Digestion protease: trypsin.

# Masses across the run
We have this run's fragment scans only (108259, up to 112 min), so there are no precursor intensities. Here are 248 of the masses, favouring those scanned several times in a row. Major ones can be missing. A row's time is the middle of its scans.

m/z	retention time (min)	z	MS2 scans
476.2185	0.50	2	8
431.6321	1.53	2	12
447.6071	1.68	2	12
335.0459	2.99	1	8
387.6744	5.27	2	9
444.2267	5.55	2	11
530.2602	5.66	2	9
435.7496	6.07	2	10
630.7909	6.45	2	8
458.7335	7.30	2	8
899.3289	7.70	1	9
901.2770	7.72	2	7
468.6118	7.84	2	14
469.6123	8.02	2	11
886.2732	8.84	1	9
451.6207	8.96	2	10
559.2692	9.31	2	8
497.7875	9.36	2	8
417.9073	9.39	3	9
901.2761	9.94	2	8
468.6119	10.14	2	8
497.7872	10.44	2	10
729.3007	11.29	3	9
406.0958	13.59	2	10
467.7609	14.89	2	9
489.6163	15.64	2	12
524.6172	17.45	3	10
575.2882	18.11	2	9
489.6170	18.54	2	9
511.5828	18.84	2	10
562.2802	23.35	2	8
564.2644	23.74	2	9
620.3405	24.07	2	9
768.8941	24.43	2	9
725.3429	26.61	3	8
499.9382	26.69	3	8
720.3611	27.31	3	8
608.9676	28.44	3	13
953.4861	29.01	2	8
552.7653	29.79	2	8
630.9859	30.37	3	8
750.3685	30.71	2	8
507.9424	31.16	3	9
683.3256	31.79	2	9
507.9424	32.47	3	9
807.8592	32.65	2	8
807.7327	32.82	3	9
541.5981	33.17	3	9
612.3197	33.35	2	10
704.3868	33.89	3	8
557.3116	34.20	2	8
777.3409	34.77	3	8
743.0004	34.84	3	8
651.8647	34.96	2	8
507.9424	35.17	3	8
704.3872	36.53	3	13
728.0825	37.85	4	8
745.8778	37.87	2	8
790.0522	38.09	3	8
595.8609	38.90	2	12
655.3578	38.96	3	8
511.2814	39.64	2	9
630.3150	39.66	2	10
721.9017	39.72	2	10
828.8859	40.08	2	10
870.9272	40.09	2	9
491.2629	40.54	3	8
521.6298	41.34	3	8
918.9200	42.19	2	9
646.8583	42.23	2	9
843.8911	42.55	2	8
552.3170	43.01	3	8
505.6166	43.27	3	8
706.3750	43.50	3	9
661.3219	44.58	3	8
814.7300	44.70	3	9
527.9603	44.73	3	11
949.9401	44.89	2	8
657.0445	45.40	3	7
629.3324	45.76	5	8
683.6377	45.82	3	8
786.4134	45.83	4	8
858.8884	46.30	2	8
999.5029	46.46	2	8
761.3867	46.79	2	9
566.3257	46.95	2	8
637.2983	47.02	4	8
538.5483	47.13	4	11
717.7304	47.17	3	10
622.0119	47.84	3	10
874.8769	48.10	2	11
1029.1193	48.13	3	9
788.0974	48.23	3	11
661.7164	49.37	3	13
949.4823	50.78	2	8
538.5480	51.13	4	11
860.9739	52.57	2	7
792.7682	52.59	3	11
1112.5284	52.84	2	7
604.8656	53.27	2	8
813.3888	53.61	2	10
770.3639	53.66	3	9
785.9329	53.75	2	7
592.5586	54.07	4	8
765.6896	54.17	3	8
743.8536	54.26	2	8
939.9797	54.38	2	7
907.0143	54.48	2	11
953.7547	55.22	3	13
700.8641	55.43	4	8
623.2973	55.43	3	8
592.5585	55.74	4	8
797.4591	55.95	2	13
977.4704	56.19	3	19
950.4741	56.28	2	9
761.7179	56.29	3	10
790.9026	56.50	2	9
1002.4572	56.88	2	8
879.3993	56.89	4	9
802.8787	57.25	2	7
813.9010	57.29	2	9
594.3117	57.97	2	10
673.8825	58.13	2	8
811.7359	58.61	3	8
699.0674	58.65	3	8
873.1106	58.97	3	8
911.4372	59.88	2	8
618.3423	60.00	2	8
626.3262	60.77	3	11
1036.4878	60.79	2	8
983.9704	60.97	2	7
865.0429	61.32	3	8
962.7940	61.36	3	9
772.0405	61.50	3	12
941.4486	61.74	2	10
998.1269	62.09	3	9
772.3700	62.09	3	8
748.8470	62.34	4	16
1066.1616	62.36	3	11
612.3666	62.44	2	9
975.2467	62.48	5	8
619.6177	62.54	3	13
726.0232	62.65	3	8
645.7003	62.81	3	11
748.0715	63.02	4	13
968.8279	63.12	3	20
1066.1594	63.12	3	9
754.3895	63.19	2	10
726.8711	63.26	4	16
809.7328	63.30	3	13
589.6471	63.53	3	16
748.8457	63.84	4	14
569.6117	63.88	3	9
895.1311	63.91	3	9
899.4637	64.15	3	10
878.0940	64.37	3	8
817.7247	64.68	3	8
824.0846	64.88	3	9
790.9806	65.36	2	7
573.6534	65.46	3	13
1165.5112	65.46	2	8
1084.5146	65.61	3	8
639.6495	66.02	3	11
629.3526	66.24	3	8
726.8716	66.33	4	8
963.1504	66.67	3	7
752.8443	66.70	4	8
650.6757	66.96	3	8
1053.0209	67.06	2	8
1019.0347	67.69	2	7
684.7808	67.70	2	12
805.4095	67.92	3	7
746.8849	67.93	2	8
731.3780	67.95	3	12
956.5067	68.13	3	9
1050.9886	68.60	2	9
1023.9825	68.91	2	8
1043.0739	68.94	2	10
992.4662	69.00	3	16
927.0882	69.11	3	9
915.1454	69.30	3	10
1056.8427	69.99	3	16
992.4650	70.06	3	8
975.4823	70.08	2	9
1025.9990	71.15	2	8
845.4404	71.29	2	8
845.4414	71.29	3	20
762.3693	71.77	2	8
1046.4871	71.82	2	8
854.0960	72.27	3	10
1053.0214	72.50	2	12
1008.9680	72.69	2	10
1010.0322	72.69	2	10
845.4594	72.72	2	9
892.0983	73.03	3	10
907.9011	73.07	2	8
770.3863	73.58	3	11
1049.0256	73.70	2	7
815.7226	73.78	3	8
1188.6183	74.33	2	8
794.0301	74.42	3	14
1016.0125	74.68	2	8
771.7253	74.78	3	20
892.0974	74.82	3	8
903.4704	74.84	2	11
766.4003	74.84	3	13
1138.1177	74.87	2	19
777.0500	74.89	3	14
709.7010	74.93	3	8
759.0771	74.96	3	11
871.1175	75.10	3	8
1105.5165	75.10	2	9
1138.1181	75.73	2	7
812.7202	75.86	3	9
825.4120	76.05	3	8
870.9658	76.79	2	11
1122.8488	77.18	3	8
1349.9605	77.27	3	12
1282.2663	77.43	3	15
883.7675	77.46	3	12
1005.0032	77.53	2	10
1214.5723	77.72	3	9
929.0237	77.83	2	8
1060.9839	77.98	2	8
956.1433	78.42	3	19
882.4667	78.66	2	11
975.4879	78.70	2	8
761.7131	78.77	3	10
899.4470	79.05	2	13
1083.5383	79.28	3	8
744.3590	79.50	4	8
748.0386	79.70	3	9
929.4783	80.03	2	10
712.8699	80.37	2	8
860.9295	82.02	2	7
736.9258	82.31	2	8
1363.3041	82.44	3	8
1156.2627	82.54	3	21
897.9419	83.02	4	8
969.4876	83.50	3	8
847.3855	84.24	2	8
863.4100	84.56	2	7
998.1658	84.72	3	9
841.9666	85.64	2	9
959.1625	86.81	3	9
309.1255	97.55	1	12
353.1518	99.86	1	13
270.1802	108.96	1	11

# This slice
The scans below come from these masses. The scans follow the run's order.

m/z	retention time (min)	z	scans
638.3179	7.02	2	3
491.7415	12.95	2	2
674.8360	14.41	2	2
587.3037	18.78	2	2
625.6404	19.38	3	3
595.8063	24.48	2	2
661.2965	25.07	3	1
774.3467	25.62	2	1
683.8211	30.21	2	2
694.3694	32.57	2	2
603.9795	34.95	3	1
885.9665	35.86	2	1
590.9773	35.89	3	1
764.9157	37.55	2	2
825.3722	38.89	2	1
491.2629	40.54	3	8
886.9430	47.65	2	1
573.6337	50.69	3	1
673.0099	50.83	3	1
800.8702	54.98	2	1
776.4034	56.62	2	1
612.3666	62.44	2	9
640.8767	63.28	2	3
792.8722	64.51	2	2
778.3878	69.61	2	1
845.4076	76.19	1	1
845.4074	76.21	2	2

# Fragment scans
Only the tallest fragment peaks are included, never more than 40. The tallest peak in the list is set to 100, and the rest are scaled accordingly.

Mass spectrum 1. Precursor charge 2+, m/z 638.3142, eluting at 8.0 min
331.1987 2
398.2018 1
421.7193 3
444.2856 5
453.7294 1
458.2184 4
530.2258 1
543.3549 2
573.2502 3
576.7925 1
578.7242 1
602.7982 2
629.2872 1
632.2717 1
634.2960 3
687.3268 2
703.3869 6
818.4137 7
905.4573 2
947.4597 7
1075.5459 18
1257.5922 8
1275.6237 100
Candidate sequences:
1. AEKEDC(+57.02)VIVGR [confident, 99%]
Fragment annotation: {"444.2856": "y4", "543.3549": "y5 +V", "703.3869": "y6 +C(+57.02)", "818.4137": "y7 +D", "947.4597": "y8 +E", "1075.5459": "y9 +K", "602.7982": "y10^2 +E", "458.2184": "b4", "573.2502": "b5 +D", "1275.6237": "precursor"}

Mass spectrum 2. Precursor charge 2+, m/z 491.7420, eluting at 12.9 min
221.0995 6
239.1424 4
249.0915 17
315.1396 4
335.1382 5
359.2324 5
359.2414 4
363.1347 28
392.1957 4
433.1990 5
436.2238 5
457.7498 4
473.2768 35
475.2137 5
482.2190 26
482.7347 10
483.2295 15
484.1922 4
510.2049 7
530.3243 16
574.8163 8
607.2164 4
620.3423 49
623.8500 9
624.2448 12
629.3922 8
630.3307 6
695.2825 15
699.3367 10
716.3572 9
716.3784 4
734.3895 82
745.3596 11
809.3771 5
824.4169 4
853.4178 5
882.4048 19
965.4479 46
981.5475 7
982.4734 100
Candidate sequences:
1. (-17.03)-QHNFNAIR [confident, 99%]
Fragment annotation: {"359.2414": "y3 +AIR", "473.2768": "y4 +N", "620.3423": "y5 +F", "734.3895": "y6 +N", "436.2238": "y7^2 +H", "249.0915": "b2 +(-17.03)-QH", "363.1347": "b3 +N", "510.2049": "b4 +F", "624.2448": "b5 +N", "695.2825": "b6 +A", "607.2164": "b5-17", "221.0995": "a2", "335.1382": "a3", "482.7347": "precursor-18^2", "483.2295": "precursor-17^2", "982.4734": "precursor"}

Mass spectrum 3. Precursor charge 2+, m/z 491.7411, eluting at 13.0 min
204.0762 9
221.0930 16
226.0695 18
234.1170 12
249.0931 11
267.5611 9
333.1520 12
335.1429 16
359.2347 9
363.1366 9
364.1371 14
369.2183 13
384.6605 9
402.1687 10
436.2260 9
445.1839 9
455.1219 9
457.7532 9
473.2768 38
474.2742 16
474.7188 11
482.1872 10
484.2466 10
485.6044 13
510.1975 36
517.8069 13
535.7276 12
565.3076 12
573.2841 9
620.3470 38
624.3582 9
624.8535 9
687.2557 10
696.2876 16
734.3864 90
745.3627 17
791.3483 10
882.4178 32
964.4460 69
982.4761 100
Same precursor as scan 2 and at about the same time. Recurring here: scan 2's b2, b3, b4, y3, y4, y5, y6 and y7^2.
Candidate sequences:
1. (-17.03)-QHNFNAIR [confident, 99%]
Fragment annotation: {"359.2347": "y3 +AIR", "473.2768": "y4 +N", "620.3470": "y5 +F", "734.3864": "y6 +N", "436.2260": "y7^2 +H", "249.0931": "b2 +(-17.03)-QH", "363.1366": "b3 +N", "510.1975": "b4 +F", "335.1429": "a3", "982.4761": "precursor", "333.1520": "FNA internal"}

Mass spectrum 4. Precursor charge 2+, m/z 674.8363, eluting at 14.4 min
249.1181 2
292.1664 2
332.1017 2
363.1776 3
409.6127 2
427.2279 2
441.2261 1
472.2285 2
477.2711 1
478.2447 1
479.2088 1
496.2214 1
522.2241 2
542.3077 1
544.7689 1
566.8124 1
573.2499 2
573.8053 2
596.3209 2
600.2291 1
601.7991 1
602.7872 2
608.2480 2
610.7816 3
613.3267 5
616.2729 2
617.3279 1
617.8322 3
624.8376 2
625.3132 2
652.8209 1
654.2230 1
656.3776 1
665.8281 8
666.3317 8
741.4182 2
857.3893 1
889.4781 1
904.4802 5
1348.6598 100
Candidate sequences:
1. DSEIYKHLTDK [confident, 99%]
Fragment annotation: {"363.1776": "y3 +TDK", "613.3267": "y5 +HL", "741.4182": "y6 +K", "904.4802": "y7 +Y", "573.8053": "y9^2 +EI", "617.3279": "y10^2 +S", "332.1017": "b3 +DSE", "608.2480": "b5 +IY", "665.8281": "precursor-18^2", "666.3317": "precursor-17^2", "1348.6598": "precursor"}

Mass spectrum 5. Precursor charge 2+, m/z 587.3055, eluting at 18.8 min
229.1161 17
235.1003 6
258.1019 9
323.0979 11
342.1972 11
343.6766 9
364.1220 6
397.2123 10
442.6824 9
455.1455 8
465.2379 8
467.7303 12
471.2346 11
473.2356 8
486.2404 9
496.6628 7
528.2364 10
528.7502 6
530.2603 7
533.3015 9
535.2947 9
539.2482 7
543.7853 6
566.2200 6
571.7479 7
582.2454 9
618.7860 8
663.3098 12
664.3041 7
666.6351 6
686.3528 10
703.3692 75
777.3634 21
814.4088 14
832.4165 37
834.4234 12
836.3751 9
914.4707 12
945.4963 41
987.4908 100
Candidate sequences:
1. DILENGGQTVK [leaning, 75%]
Fragment annotation: {"703.3692": "y7", "832.4165": "y8 +E", "945.4963": "y9 +L", "229.1161": "b2 +DI", "342.1972": "b3 +L", "471.2346": "b4 +E", "686.3528": "y7-17", "343.6766": "y7-17^2", "814.4088": "y8-18"}

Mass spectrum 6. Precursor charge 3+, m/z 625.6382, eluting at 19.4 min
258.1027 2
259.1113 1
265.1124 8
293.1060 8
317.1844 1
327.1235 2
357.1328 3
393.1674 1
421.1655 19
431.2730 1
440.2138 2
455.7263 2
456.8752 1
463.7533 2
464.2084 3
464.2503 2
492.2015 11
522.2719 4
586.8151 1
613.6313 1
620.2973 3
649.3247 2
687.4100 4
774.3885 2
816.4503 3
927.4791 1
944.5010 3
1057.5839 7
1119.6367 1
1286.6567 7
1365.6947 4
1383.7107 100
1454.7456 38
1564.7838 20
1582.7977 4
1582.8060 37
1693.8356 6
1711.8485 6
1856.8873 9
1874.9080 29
Candidate sequences:
1. YEQAPNDIQEKEIAAR [confident, 98%]
Fragment annotation: {"687.4100": "y6", "816.4503": "y7 +E", "944.5010": "y8 +Q", "1057.5839": "y9 +I", "586.8151": "y10^2 +D", "1286.6567": "y11 +N", "1383.7107": "y12 +P", "1454.7456": "y13 +A", "1582.8060": "y14 +Q", "1711.8485": "y15 +E", "293.1060": "b2 +YE", "421.1655": "b3 +Q", "492.2015": "b4 +A", "927.4791": "y8-17", "463.7533": "y8-18^2", "464.2503": "y8-17^2", "1365.6947": "y12-18", "1564.7838": "y14-18", "1693.8356": "y15-18", "265.1124": "a2", "393.1674": "a3", "464.2084": "a4", "1874.9080": "precursor"}

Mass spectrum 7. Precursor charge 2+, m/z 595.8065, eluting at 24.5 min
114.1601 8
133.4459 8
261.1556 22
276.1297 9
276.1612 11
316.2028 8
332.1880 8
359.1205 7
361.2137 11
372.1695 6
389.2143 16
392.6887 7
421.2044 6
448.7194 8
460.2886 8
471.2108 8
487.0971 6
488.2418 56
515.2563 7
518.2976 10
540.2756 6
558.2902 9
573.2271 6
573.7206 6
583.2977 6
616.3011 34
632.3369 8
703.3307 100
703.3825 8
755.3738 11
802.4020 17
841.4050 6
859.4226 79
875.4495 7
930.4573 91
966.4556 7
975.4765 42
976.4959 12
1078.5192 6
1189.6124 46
Candidate sequences:
1. LFAGVSQPDTR [confident, 99%]
Fragment annotation: {"276.1612": "y2 +TR", "488.2418": "y4 +PD", "616.3011": "y5 +Q", "703.3307": "y6 +S", "802.4020": "y7 +V", "859.4226": "y8 +G", "930.4573": "y9 +A", "261.1556": "b2 +LF", "332.1880": "b3 +A", "389.2143": "b4 +G", "703.3825": "b7 +VSQ", "471.2108": "y4-17", "841.4050": "y8-18", "421.2044": "y8-18^2", "276.1297": "FAG internal"}

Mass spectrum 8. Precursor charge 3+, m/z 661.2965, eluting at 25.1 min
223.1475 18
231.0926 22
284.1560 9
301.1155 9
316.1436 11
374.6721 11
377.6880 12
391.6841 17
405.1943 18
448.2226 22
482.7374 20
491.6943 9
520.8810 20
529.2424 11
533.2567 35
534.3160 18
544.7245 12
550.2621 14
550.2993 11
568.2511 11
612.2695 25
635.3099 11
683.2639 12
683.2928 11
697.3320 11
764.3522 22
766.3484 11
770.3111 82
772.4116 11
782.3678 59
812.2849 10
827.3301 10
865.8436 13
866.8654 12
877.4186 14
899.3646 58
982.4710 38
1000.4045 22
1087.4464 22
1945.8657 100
Candidate sequences:
1. IHVTDESISTESDYEEK [confident, 99%]
Fragment annotation: {"405.1943": "y3 +EEK", "568.2511": "y4 +Y", "683.2928": "y5 +D", "770.3111": "y6 +S", "899.3646": "y7 +E", "1000.4045": "y8 +T", "1087.4464": "y9 +S", "782.3678": "b7", "391.6841": "b7^2", "448.2226": "b8^2 +I", "982.4710": "b9 +S", "491.6943": "y8-18^2", "764.3522": "b7-18", "877.4186": "b8-18", "482.7374": "b9-18^2", "533.2567": "b10-18^2"}

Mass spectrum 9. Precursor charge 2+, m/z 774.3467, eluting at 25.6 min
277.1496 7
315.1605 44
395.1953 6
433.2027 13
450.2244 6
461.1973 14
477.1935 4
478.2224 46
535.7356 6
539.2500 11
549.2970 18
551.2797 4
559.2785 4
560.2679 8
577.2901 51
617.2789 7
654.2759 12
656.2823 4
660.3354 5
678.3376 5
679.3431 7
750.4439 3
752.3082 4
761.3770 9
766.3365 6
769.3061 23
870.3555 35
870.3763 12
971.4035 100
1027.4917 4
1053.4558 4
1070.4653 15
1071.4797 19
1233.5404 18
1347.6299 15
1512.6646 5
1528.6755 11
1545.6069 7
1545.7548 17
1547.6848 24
Candidate sequences:
1. SNLYVTTDDGSYGR [confident, 99%]
Fragment annotation: {"395.1953": "y3 +YGR", "539.2500": "y5 +GS", "654.2759": "y6 +D", "769.3061": "y7 +D", "870.3555": "y8 +T", "971.4035": "y9 +T", "1070.4653": "y10 +V", "535.7356": "y10^2", "1233.5404": "y11 +Y", "617.2789": "y11^2", "315.1605": "b3 +SNL", "478.2224": "b4 +Y", "577.2901": "b5 +V", "678.3376": "b6 +T", "477.1935": "y9-18^2", "1053.4558": "y10-17", "461.1973": "b4-17", "559.2785": "b5-18", "560.2679": "b5-17", "660.3354": "b6-18", "761.3770": "b7-18", "549.2970": "a5", "1547.6848": "precursor", "277.1496": "LY internal"}

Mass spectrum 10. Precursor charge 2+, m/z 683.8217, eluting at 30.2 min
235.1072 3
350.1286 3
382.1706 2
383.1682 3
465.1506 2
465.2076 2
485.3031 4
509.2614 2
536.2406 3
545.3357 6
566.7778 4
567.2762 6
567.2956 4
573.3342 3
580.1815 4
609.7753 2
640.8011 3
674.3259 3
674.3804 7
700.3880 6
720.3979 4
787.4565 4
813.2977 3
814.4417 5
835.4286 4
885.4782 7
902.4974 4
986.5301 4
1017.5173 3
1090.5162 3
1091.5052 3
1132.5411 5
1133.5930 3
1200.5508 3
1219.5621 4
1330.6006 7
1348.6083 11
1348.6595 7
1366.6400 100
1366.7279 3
Candidate sequences:
1. SFDDDIEEIKR [confident, 99%]
Fragment annotation: {"545.3357": "y4", "674.3804": "y5 +E", "787.4565": "y6 +I", "902.4974": "y7 +D", "1017.5173": "y8 +D", "509.2614": "y8^2", "1132.5411": "y9 +D", "566.7778": "y9^2", "235.1072": "b2 +SF", "350.1286": "b3 +D", "465.1506": "b4 +D", "580.1815": "b5 +D", "885.4782": "y7-17", "1366.6400": "precursor"}

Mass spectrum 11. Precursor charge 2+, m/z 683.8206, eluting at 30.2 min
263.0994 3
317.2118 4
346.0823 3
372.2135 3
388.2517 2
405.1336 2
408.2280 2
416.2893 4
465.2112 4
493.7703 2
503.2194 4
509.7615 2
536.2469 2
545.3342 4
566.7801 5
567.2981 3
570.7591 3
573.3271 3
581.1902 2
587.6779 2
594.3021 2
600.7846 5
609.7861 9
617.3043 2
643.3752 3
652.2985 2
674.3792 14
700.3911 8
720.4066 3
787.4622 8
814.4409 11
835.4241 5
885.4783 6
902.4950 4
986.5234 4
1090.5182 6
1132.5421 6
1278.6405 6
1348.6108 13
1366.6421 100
The same precursor as scan 10 and at about the same time. The peaks in common include that scan's y4, y5, y6, y7, y9 and y9^2.
Candidate sequences:
1. SFDDDIEEIKR [confident, 99%]
Fragment annotation: {"416.2893": "y3 +IKR", "545.3342": "y4 +E", "674.3792": "y5 +E", "787.4622": "y6 +I", "902.4950": "y7 +D", "1132.5421": "y9 +DD", "566.7801": "y9^2", "885.4783": "y7-17", "1366.6421": "precursor"}

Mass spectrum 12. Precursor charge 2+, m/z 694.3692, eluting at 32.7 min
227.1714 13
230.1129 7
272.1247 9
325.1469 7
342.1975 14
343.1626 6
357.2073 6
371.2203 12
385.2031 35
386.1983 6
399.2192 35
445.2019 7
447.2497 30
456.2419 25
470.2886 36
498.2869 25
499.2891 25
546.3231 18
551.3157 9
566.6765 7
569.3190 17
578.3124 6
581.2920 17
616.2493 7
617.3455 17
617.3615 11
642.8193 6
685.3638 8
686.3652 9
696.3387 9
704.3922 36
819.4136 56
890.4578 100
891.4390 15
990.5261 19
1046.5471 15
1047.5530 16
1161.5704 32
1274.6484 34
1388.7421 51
Candidate sequences:
1. IIDGVADSAVSNVK [confident, 99%]
Fragment annotation: {"447.2497": "y4", "546.3231": "y5 +V", "617.3615": "y6 +A", "704.3922": "y7 +S", "819.4136": "y8 +D", "890.4578": "y9 +A", "1046.5471": "y11 +GV", "1161.5704": "y12 +D", "581.2920": "y12^2", "1274.6484": "y13 +I", "227.1714": "b2 +II", "342.1975": "b3 +D", "399.2192": "b4 +G", "498.2869": "b5 +V", "569.3190": "b6 +A", "686.3652": "y7-18", "551.3157": "b6-18", "685.3638": "precursor-18^2", "385.2031": "IDGV internal", "1047.5530": "y11 M+1"}

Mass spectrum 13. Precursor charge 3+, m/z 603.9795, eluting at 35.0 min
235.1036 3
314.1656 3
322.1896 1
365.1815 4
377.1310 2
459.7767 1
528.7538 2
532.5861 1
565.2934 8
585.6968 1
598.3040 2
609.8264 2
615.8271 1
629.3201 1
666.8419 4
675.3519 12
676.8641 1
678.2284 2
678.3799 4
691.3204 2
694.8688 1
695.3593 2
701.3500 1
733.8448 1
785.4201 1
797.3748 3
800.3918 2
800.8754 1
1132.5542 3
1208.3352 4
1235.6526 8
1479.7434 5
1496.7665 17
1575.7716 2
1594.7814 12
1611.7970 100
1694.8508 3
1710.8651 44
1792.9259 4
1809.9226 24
Candidate sequences:
1. VVDFNGEDKKISLSMK [confident, 99%]
Fragment annotation: {"365.1815": "y3 +SMK", "565.2934": "y5 +SL", "678.3799": "y6 +I", "1235.6526": "y11", "675.3519": "y12^2 +N", "1496.7665": "y13 +F", "1611.7970": "y14 +D", "1710.8651": "y15 +V", "314.1656": "b3 +VVD", "1132.5542": "b10", "666.8419": "b12^2 +IS", "609.8264": "y11-17^2", "1479.7434": "y13-17", "1594.7814": "y14-17", "598.3040": "precursor-17^3", "1809.9226": "precursor"}

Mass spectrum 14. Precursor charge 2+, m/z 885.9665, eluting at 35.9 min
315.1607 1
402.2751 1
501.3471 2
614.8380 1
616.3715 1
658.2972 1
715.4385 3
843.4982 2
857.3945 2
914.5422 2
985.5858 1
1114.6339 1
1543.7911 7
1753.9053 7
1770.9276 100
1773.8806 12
Candidate sequences:
1. NLSIDDQAAQVDVVKR [confident, 99%]
Fragment annotation: {"402.2751": "y3 +VKR", "501.3471": "y4 +V", "616.3715": "y5 +D", "715.4385": "y6 +V", "843.4982": "y7 +Q", "914.5422": "y8 +A", "614.8380": "y11^2 +DQA", "1543.7911": "y14 +SID", "315.1607": "b3 +NLS", "658.2972": "b6 +IDD", "857.3945": "b8 +QA", "1770.9276": "precursor"}

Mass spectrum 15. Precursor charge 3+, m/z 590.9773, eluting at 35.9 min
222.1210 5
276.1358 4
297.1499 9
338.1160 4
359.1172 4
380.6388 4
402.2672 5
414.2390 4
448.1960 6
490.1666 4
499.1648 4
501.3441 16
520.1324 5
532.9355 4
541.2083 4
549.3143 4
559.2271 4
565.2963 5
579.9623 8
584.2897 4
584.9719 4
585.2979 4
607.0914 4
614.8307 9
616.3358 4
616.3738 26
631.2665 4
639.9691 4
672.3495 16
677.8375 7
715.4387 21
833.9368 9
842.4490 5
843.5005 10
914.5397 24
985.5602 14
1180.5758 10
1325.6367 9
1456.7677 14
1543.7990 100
Same neutral mass as scan 14, at another charge and at about the same time. The peaks in common include scan 14's y4, y5, y6, y7, y8, y11^2 and y14.
Candidate sequences:
1. NLSIDDQAAQVDVVKR [confident, 99%]
Fragment annotation: {"501.3441": "y4", "616.3738": "y5 +D", "715.4387": "y6 +V", "843.5005": "y7 +Q", "914.5397": "y8 +A", "985.5602": "y9 +A", "614.8307": "y11^2 +DQ", "672.3495": "y12^2 +D", "1456.7677": "y13 +I", "1543.7990": "y14 +S", "297.1499": "b3-18", "584.9719": "precursor-18^3", "585.2979": "precursor-17^3", "359.1172": "DDQ internal"}

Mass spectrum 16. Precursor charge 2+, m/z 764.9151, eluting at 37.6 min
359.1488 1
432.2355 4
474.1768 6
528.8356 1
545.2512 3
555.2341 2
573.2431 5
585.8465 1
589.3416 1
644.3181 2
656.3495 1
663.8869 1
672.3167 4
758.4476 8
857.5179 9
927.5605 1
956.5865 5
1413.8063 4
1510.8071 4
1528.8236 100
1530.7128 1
Candidate sequences:
1. DSGVDVVVGLRPTSK [confident, 99%]
Fragment annotation: {"758.4476": "y7", "857.5179": "y8 +V", "956.5865": "y9 +V", "585.8465": "y11^2 +DV", "663.8869": "y13^2 +GV", "1413.8063": "y14 +S", "474.1768": "b5", "573.2431": "b6 +V", "672.3167": "b7 +V", "555.2341": "b6-18", "545.2512": "a6", "644.3181": "a7", "1528.8236": "precursor"}

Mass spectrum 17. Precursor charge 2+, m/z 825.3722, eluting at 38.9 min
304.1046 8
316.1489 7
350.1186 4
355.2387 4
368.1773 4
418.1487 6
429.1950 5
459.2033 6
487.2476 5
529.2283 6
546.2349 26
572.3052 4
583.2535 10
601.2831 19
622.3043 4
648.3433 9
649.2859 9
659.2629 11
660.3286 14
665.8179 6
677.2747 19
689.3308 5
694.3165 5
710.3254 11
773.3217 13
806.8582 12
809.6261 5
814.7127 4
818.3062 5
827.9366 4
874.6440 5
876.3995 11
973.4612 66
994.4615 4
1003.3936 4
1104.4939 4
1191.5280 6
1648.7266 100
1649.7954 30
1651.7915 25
Candidate sequences:
1. TELDSMPSELDEQR [fairly confident, 90%]
Fragment annotation: {"660.3286": "y5", "876.3995": "y7 +SE", "973.4612": "y8 +P", "1104.4939": "y9 +M", "1191.5280": "y10 +S", "710.3254": "y12^2 +LD", "459.2033": "b4", "546.2349": "b5 +S", "677.2747": "b6 +M", "529.2283": "y4-18", "659.2629": "b6-18", "649.2859": "a6", "316.1489": "LDS internal"}

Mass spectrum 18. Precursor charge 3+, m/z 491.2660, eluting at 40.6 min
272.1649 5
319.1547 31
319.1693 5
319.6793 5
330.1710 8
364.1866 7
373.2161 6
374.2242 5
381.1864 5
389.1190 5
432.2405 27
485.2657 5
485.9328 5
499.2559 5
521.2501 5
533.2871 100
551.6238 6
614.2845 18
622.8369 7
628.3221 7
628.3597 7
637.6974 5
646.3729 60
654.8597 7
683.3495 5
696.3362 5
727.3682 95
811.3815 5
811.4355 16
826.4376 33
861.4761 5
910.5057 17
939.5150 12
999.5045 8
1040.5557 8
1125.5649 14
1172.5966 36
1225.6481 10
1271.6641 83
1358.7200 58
Candidate sequences:
1. INRVEDVLTLGDK [fairly confident, 90%]
Fragment annotation: {"319.1547": "y3 +GDK", "432.2405": "y4 +L", "533.2871": "y5 +T", "646.3729": "y6 +L", "373.2161": "y7^2 +V", "622.8369": "y11^2", "1358.7200": "y12 +N", "727.3682": "b6", "364.1866": "b6^2", "826.4376": "b7 +V", "939.5150": "b8 +L", "1040.5557": "b9 +T", "628.3597": "y6-18", "485.2657": "precursor-18^3", "499.2559": "NRVE internal"}
Probably co-isolated: SIVDFVKDHGNIK/3 at m/z 491.26, with y7 811.4355, y8 910.5057, y10 1172.5966, y11 1271.6641

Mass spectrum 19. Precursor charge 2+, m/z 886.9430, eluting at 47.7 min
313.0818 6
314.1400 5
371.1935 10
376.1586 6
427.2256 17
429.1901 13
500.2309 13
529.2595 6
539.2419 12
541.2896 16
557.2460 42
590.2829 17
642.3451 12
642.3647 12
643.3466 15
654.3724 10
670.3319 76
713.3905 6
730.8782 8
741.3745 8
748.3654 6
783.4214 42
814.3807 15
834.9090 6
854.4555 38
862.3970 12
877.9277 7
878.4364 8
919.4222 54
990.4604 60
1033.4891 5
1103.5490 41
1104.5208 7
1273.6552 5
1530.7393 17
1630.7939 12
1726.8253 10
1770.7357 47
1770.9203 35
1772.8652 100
Candidate sequences:
1. AAVEEGIIAGGGSAYIHAS [confident, 99%]
Fragment annotation: {"314.1400": "y3 +HAS", "427.2256": "y4 +I", "590.2829": "y5 +Y", "748.3654": "y7 +SA", "862.3970": "y9 +GG", "919.4222": "y10 +G", "990.4604": "y11 +A", "1103.5490": "y12 +I", "1273.6552": "y14 +GI", "1630.7939": "y17 +VEE", "371.1935": "b4", "500.2309": "b5 +E", "557.2460": "b6 +G", "670.3319": "b7 +I", "783.4214": "b8 +I", "854.4555": "b9 +A", "539.2419": "b6-18", "529.2595": "a6", "642.3451": "a7", "877.9277": "precursor-18^2", "878.4364": "precursor-17^2", "1772.8652": "precursor"}

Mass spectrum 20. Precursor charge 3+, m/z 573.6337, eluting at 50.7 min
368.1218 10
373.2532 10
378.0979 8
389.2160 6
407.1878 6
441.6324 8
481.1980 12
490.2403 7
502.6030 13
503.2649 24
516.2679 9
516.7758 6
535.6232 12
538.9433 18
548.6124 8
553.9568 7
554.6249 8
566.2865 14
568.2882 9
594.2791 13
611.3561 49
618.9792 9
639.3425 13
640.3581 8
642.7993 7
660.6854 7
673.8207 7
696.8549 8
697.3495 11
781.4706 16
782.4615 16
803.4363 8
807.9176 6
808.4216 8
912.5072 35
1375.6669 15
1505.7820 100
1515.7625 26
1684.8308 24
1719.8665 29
Candidate sequences:
1. NVIDDHLMGITHVVR [confident, 99%]
Fragment annotation: {"373.2532": "y3 +VVR", "611.3561": "y5 +TH", "781.4706": "y7 +GI", "912.5072": "y8 +M", "639.3425": "y11^2 +DHL", "696.8549": "y12^2 +D", "1505.7820": "y13 +I", "502.6030": "y13^3", "535.6232": "y14^3 +V", "673.8207": "b12^2", "1375.6669": "y12-17", "368.1218": "DDH internal"}

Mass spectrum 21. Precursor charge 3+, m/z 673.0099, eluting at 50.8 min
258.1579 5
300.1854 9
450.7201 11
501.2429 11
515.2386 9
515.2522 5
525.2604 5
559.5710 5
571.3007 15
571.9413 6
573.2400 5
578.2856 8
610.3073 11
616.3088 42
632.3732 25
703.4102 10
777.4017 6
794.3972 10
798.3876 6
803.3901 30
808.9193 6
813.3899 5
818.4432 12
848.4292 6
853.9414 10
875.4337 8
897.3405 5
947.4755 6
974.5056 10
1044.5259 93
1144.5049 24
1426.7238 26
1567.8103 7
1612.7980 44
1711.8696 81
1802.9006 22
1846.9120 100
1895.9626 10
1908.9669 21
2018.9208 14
Candidate sequences:
1. VAPYKDIDAPEDAPQIFK [fairly confident, 90%]
Fragment annotation: {"632.3732": "y5", "703.4102": "y6 +A", "818.4432": "y7 +D", "947.4755": "y8 +E", "1044.5259": "y9 +P", "875.4337": "y15^2", "1846.9120": "y16 +P", "616.3088": "y16^3"}

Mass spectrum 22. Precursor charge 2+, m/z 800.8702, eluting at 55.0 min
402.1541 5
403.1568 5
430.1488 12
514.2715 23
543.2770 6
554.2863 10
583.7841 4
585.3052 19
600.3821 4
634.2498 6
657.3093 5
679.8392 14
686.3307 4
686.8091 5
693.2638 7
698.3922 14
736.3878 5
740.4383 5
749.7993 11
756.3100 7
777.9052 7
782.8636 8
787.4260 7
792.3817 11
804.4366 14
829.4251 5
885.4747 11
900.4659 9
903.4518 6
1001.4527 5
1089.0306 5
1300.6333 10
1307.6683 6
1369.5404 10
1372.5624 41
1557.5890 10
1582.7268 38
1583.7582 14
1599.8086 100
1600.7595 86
Candidate sequences:
1. DNAEFGYGM(+15.99)LLAQR [leaning, 80%]
Fragment annotation: {"600.3821": "y5", "804.4366": "y7 +GM(+15.99)", "1300.6333": "y11", "686.3307": "y12^2 +A", "430.1488": "b4", "634.2498": "b6 +FG", "740.4383": "y7-64", "787.4260": "y7-17", "1307.6683": "y12-64"}

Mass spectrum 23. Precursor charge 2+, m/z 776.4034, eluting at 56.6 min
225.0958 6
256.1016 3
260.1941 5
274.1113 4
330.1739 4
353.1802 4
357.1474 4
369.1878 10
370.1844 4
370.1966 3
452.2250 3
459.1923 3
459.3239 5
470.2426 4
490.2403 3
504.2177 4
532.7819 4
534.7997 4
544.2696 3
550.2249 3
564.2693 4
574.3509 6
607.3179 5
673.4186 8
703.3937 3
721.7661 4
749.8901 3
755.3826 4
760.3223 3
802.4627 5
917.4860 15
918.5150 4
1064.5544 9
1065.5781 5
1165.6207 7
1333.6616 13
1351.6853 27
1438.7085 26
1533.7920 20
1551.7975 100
Candidate sequences:
1. LSWSFEEVDAKLK [fairly confident, 95%]
Fragment annotation: {"260.1941": "y2 +LK", "459.3239": "y4 +AK", "574.3509": "y5 +D", "673.4186": "y6 +V", "802.4627": "y7 +E", "1351.6853": "y11", "1438.7085": "y12 +S", "1333.6616": "y11-18", "369.1878": "b3-18", "1551.7975": "precursor", "550.2249": "WSFE internal"}

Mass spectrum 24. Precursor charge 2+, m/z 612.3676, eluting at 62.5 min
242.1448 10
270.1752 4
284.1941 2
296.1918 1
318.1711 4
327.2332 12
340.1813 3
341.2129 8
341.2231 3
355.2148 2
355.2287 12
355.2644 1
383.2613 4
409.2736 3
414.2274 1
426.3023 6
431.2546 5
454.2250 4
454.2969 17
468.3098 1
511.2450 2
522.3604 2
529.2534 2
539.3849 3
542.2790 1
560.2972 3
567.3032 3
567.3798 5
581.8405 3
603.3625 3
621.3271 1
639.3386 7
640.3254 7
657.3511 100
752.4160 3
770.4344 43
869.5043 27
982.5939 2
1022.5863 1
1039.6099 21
Candidate sequences:
1. AIGLVIPELNGK [confident, 99%]
Fragment annotation: {"318.1711": "y3 +NGK", "431.2546": "y4 +L", "560.2972": "y5 +E", "657.3511": "y6 +P", "770.4344": "y7 +I", "869.5043": "y8 +V", "982.5939": "y9 +L", "1039.6099": "y10 +G", "242.1448": "b3 +AIG", "355.2287": "b4 +L", "454.2969": "b5 +V", "567.3798": "b6 +I", "414.2274": "y4-17", "542.2790": "y5-18", "639.3386": "y6-18", "640.3254": "y6-17", "752.4160": "y7-18", "1022.5863": "y10-17", "327.2332": "a4", "426.3023": "a5", "539.3849": "a6", "603.3625": "precursor-18^2", "284.1941": "IGL internal", "340.1813": "IPE internal", "383.2613": "IGLV internal", "454.2250": "PELN internal", "511.2450": "PELNG internal"}

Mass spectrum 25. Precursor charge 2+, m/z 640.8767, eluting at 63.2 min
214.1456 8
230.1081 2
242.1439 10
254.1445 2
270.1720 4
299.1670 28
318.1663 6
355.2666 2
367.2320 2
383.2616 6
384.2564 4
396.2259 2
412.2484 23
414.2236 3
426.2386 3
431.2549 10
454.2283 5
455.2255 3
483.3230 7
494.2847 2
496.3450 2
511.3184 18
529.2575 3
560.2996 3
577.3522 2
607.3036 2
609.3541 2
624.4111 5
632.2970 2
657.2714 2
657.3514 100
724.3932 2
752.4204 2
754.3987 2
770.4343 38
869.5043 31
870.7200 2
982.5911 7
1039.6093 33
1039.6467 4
Compared with scan 24, the neutral mass is about 57.02 Da heavier. The peaks in common include that scan's y4, y5, y6, y7, y8, y9 and y10. Shifted by that mass: that scan's b3 to 299.1670, b4 to 412.2484, b5 to 511.3184, b6 to 624.4111.
Candidate sequences:
1. (+57.02)-AIGLVIPELNGK [leaning, 75%]
Fragment annotation: {"431.2549": "y4", "560.2996": "y5 +E", "657.3514": "y6 +P", "770.4343": "y7 +I", "869.5043": "y8 +V", "982.5911": "y9 +L", "1039.6093": "y10 +G", "242.1439": "b2 +(+57.02)-AI", "299.1670": "b3 +G", "412.2484": "b4 +L", "511.3184": "b5 +V", "624.4111": "b6 +I", "414.2236": "y4-17", "752.4204": "y7-18", "384.2564": "a4", "483.3230": "a5", "383.2616": "IGLV internal", "454.2283": "PELN internal"}

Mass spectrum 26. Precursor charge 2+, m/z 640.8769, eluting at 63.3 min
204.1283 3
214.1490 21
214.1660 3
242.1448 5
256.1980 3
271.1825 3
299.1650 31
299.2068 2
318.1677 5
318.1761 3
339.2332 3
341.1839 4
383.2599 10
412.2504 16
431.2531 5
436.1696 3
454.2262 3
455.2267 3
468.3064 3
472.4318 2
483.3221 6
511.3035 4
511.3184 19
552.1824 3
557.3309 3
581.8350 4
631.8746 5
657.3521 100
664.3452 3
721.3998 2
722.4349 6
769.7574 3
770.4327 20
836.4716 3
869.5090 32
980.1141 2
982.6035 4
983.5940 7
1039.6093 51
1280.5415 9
Against scan 24, the neutral mass is about 57.02 Da heavier. Shared peaks include that scan's y3, y4, y6, y7, y8, y9 and y10. Moved by the same mass: that scan's b3 to 299.1650, b4 to 412.2504, b5 to 511.3184.
Candidate sequences:
1. (+57.02)-AIGLVIPELNGK [leaning, 75%]
Fragment annotation: {"318.1761": "y3 +NGK", "431.2531": "y4 +L", "657.3521": "y6 +PE", "770.4327": "y7 +I", "869.5090": "y8 +V", "982.6035": "y9 +L", "1039.6093": "y10 +G", "242.1448": "b2 +(+57.02)-AI", "299.1650": "b3 +G", "412.2504": "b4 +L", "511.3184": "b5 +V", "511.3035": "y10-18^2", "483.3221": "a5", "631.8746": "precursor-18^2", "383.2599": "IGLV internal", "454.2262": "PELN internal"}

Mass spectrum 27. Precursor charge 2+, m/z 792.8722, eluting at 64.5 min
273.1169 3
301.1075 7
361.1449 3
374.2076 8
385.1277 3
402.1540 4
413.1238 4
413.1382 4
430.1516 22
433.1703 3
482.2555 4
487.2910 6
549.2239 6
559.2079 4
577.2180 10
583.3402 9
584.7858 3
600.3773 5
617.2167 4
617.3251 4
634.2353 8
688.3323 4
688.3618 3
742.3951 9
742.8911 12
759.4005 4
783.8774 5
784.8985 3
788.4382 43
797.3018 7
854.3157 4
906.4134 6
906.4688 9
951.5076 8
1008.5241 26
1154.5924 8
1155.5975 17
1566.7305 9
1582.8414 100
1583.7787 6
Candidate sequences:
1. DNAEFGYGMLLAQR [confident, 99%]
Fragment annotation: {"374.2076": "y3 +AQR", "487.2910": "y4 +L", "600.3773": "y5 +L", "788.4382": "y7 +GM", "951.5076": "y8 +Y", "1008.5241": "y9 +G", "1155.5975": "y10 +F", "301.1075": "b3 +DNA", "430.1516": "b4 +E", "577.2180": "b5 +F", "634.2353": "b6 +G", "797.3018": "b7 +Y", "854.3157": "b8 +G", "583.3402": "y5-17", "413.1238": "b4-17", "559.2079": "b5-18", "617.2167": "b6-17", "273.1169": "a3", "402.1540": "a4", "549.2239": "a5", "783.8774": "precursor-18^2"}

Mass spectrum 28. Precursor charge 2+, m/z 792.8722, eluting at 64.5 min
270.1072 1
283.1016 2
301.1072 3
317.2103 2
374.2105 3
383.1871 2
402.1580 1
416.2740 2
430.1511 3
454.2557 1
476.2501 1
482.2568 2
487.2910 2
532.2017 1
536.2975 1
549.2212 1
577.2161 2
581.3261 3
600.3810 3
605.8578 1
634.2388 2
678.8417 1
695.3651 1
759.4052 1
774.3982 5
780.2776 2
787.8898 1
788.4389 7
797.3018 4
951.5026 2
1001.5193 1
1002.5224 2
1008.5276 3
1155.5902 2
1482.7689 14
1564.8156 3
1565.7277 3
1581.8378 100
The same precursor as scan 27 and at about the same time. Shared peaks include scan 27's b7, y3, y4, y5, y7, y8, y9 and y10.
Candidate sequences:
1. DNAEFGYGMLLAQR [confident, 99%]
Fragment annotation: {"374.2105": "y3 +AQR", "487.2910": "y4 +L", "600.3810": "y5 +L", "788.4389": "y7 +GM", "951.5026": "y8 +Y", "476.2501": "y8^2", "1008.5276": "y9 +G", "1155.5902": "y10 +F", "301.1072": "b3 +DNA", "430.1511": "b4 +E", "577.2161": "b5 +F", "634.2388": "b6 +G", "797.3018": "b7 +Y", "283.1016": "b3-18", "780.2776": "b7-17", "402.1580": "a4", "549.2212": "a5"}

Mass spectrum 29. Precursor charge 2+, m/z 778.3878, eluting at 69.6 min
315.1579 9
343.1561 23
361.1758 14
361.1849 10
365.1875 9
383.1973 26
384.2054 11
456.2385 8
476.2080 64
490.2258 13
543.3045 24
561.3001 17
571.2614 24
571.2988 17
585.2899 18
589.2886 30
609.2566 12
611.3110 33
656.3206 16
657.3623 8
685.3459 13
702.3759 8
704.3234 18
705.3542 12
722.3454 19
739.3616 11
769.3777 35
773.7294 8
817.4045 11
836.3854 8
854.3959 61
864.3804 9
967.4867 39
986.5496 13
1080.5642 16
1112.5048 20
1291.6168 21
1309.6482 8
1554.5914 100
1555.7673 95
Candidate sequences:
1. FVNDLLDQDIHNL [confident, 99%]
Fragment annotation: {"383.1973": "y3 +HNL", "611.3110": "y5 +DI", "739.3616": "y6 +Q", "854.3959": "y7 +D", "967.4867": "y8 +L", "1080.5642": "y9 +L", "1309.6482": "y11 +ND", "361.1849": "b3 +FVN", "476.2080": "b4 +D", "589.2886": "b5 +L", "702.3759": "b6 +L", "817.4045": "b7 +D", "722.3454": "y6-17", "836.3854": "y7-18", "1291.6168": "y11-18", "571.2988": "b5-18", "685.3459": "b6-17", "704.3234": "b12-17^2", "561.3001": "a5", "769.3777": "precursor-18^2", "1555.7673": "precursor", "343.1561": "NDL internal"}

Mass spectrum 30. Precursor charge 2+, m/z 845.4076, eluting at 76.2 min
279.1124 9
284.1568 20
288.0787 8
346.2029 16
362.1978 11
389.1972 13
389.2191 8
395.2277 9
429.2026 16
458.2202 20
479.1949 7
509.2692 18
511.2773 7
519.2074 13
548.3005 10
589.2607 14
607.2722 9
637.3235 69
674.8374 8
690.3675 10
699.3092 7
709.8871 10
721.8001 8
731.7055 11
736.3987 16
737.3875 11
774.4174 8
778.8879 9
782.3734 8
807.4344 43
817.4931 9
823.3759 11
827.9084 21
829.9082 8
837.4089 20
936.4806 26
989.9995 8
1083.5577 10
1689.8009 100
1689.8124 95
Candidate sequences:
1. TSLSSMFEAVGAYAAGK [confident, 99%]
Fragment annotation: {"346.2029": "y4", "509.2692": "y5 +Y", "637.3235": "y7 +GA", "736.3987": "y8 +V", "807.4344": "y9 +A", "936.4806": "y10 +E", "1083.5577": "y11 +F", "389.1972": "b4", "607.2722": "b6 +SM", "284.1568": "b3-18", "458.2202": "b5-18", "589.2607": "b6-18", "1689.8009": "precursor", "479.1949": "MFEA internal"}

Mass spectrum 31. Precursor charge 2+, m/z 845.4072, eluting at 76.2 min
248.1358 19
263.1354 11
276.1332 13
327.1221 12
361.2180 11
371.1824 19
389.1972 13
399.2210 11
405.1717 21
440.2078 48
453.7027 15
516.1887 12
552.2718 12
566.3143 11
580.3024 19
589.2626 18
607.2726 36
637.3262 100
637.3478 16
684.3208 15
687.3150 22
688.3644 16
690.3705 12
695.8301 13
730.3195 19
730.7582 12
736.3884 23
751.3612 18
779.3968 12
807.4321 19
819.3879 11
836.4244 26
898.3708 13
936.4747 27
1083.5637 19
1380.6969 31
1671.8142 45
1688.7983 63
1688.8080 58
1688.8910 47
Same precursor as scan 30 and at about the same time. The peaks in common include scan 30's b4, b6, y7, y8, y9, y10 and y11.
Candidate sequences:
1. TSLSSMFEAVGAYAAGK [confident, 99%]
Fragment annotation: {"580.3024": "y6", "637.3262": "y7 +G", "736.3884": "y8 +V", "807.4321": "y9 +A", "936.4747": "y10 +E", "1083.5637": "y11 +F", "751.3612": "y15^2", "389.1972": "b4", "607.2726": "b6 +SM", "589.2626": "b6-18"}

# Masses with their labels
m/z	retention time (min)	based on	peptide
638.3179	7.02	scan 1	AEKEDC(+57.02)VIVGR
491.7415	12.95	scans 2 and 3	(-17.03)-QHNFNAIR
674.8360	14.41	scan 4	DSEIYKHLTDK
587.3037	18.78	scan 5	DILENGGQTVK (uncertain)
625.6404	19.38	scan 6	YEQAPNDIQEKEIAAR
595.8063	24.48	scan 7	LFAGVSQPDTR
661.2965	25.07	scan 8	IHVTDESISTESDYEEK
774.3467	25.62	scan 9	SNLYVTTDDGSYGR
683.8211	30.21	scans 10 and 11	SFDDDIEEIKR
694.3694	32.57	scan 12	IIDGVADSAVSNVK
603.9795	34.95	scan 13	VVDFNGEDKKISLSMK
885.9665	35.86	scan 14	NLSIDDQAAQVDVVKR
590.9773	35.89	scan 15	NLSIDDQAAQVDVVKR
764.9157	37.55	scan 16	DSGVDVVVGLRPTSK
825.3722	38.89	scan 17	TELDSMPSELDEQR
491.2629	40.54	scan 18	INRVEDVLTLGDK
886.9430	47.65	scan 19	AAVEEGIIAGGGSAYIHAS
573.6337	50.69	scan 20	NVIDDHLMGITHVVR
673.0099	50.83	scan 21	VAPYKDIDAPEDAPQIFK
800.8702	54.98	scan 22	DNAEFGYGM(+15.99)LLAQR (uncertain)
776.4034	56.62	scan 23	LSWSFEEVDAKLK
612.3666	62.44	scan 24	AIGLVIPELNGK
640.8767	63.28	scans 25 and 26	(+57.02)-AIGLVIPELNGK (uncertain)
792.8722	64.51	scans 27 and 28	DNAEFGYGMLLAQR
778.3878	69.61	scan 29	FVNDLLDQDIHNL
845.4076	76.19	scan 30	TSLSSMFEAVGAYAAGK
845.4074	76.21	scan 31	TSLSSMFEAVGAYAAGK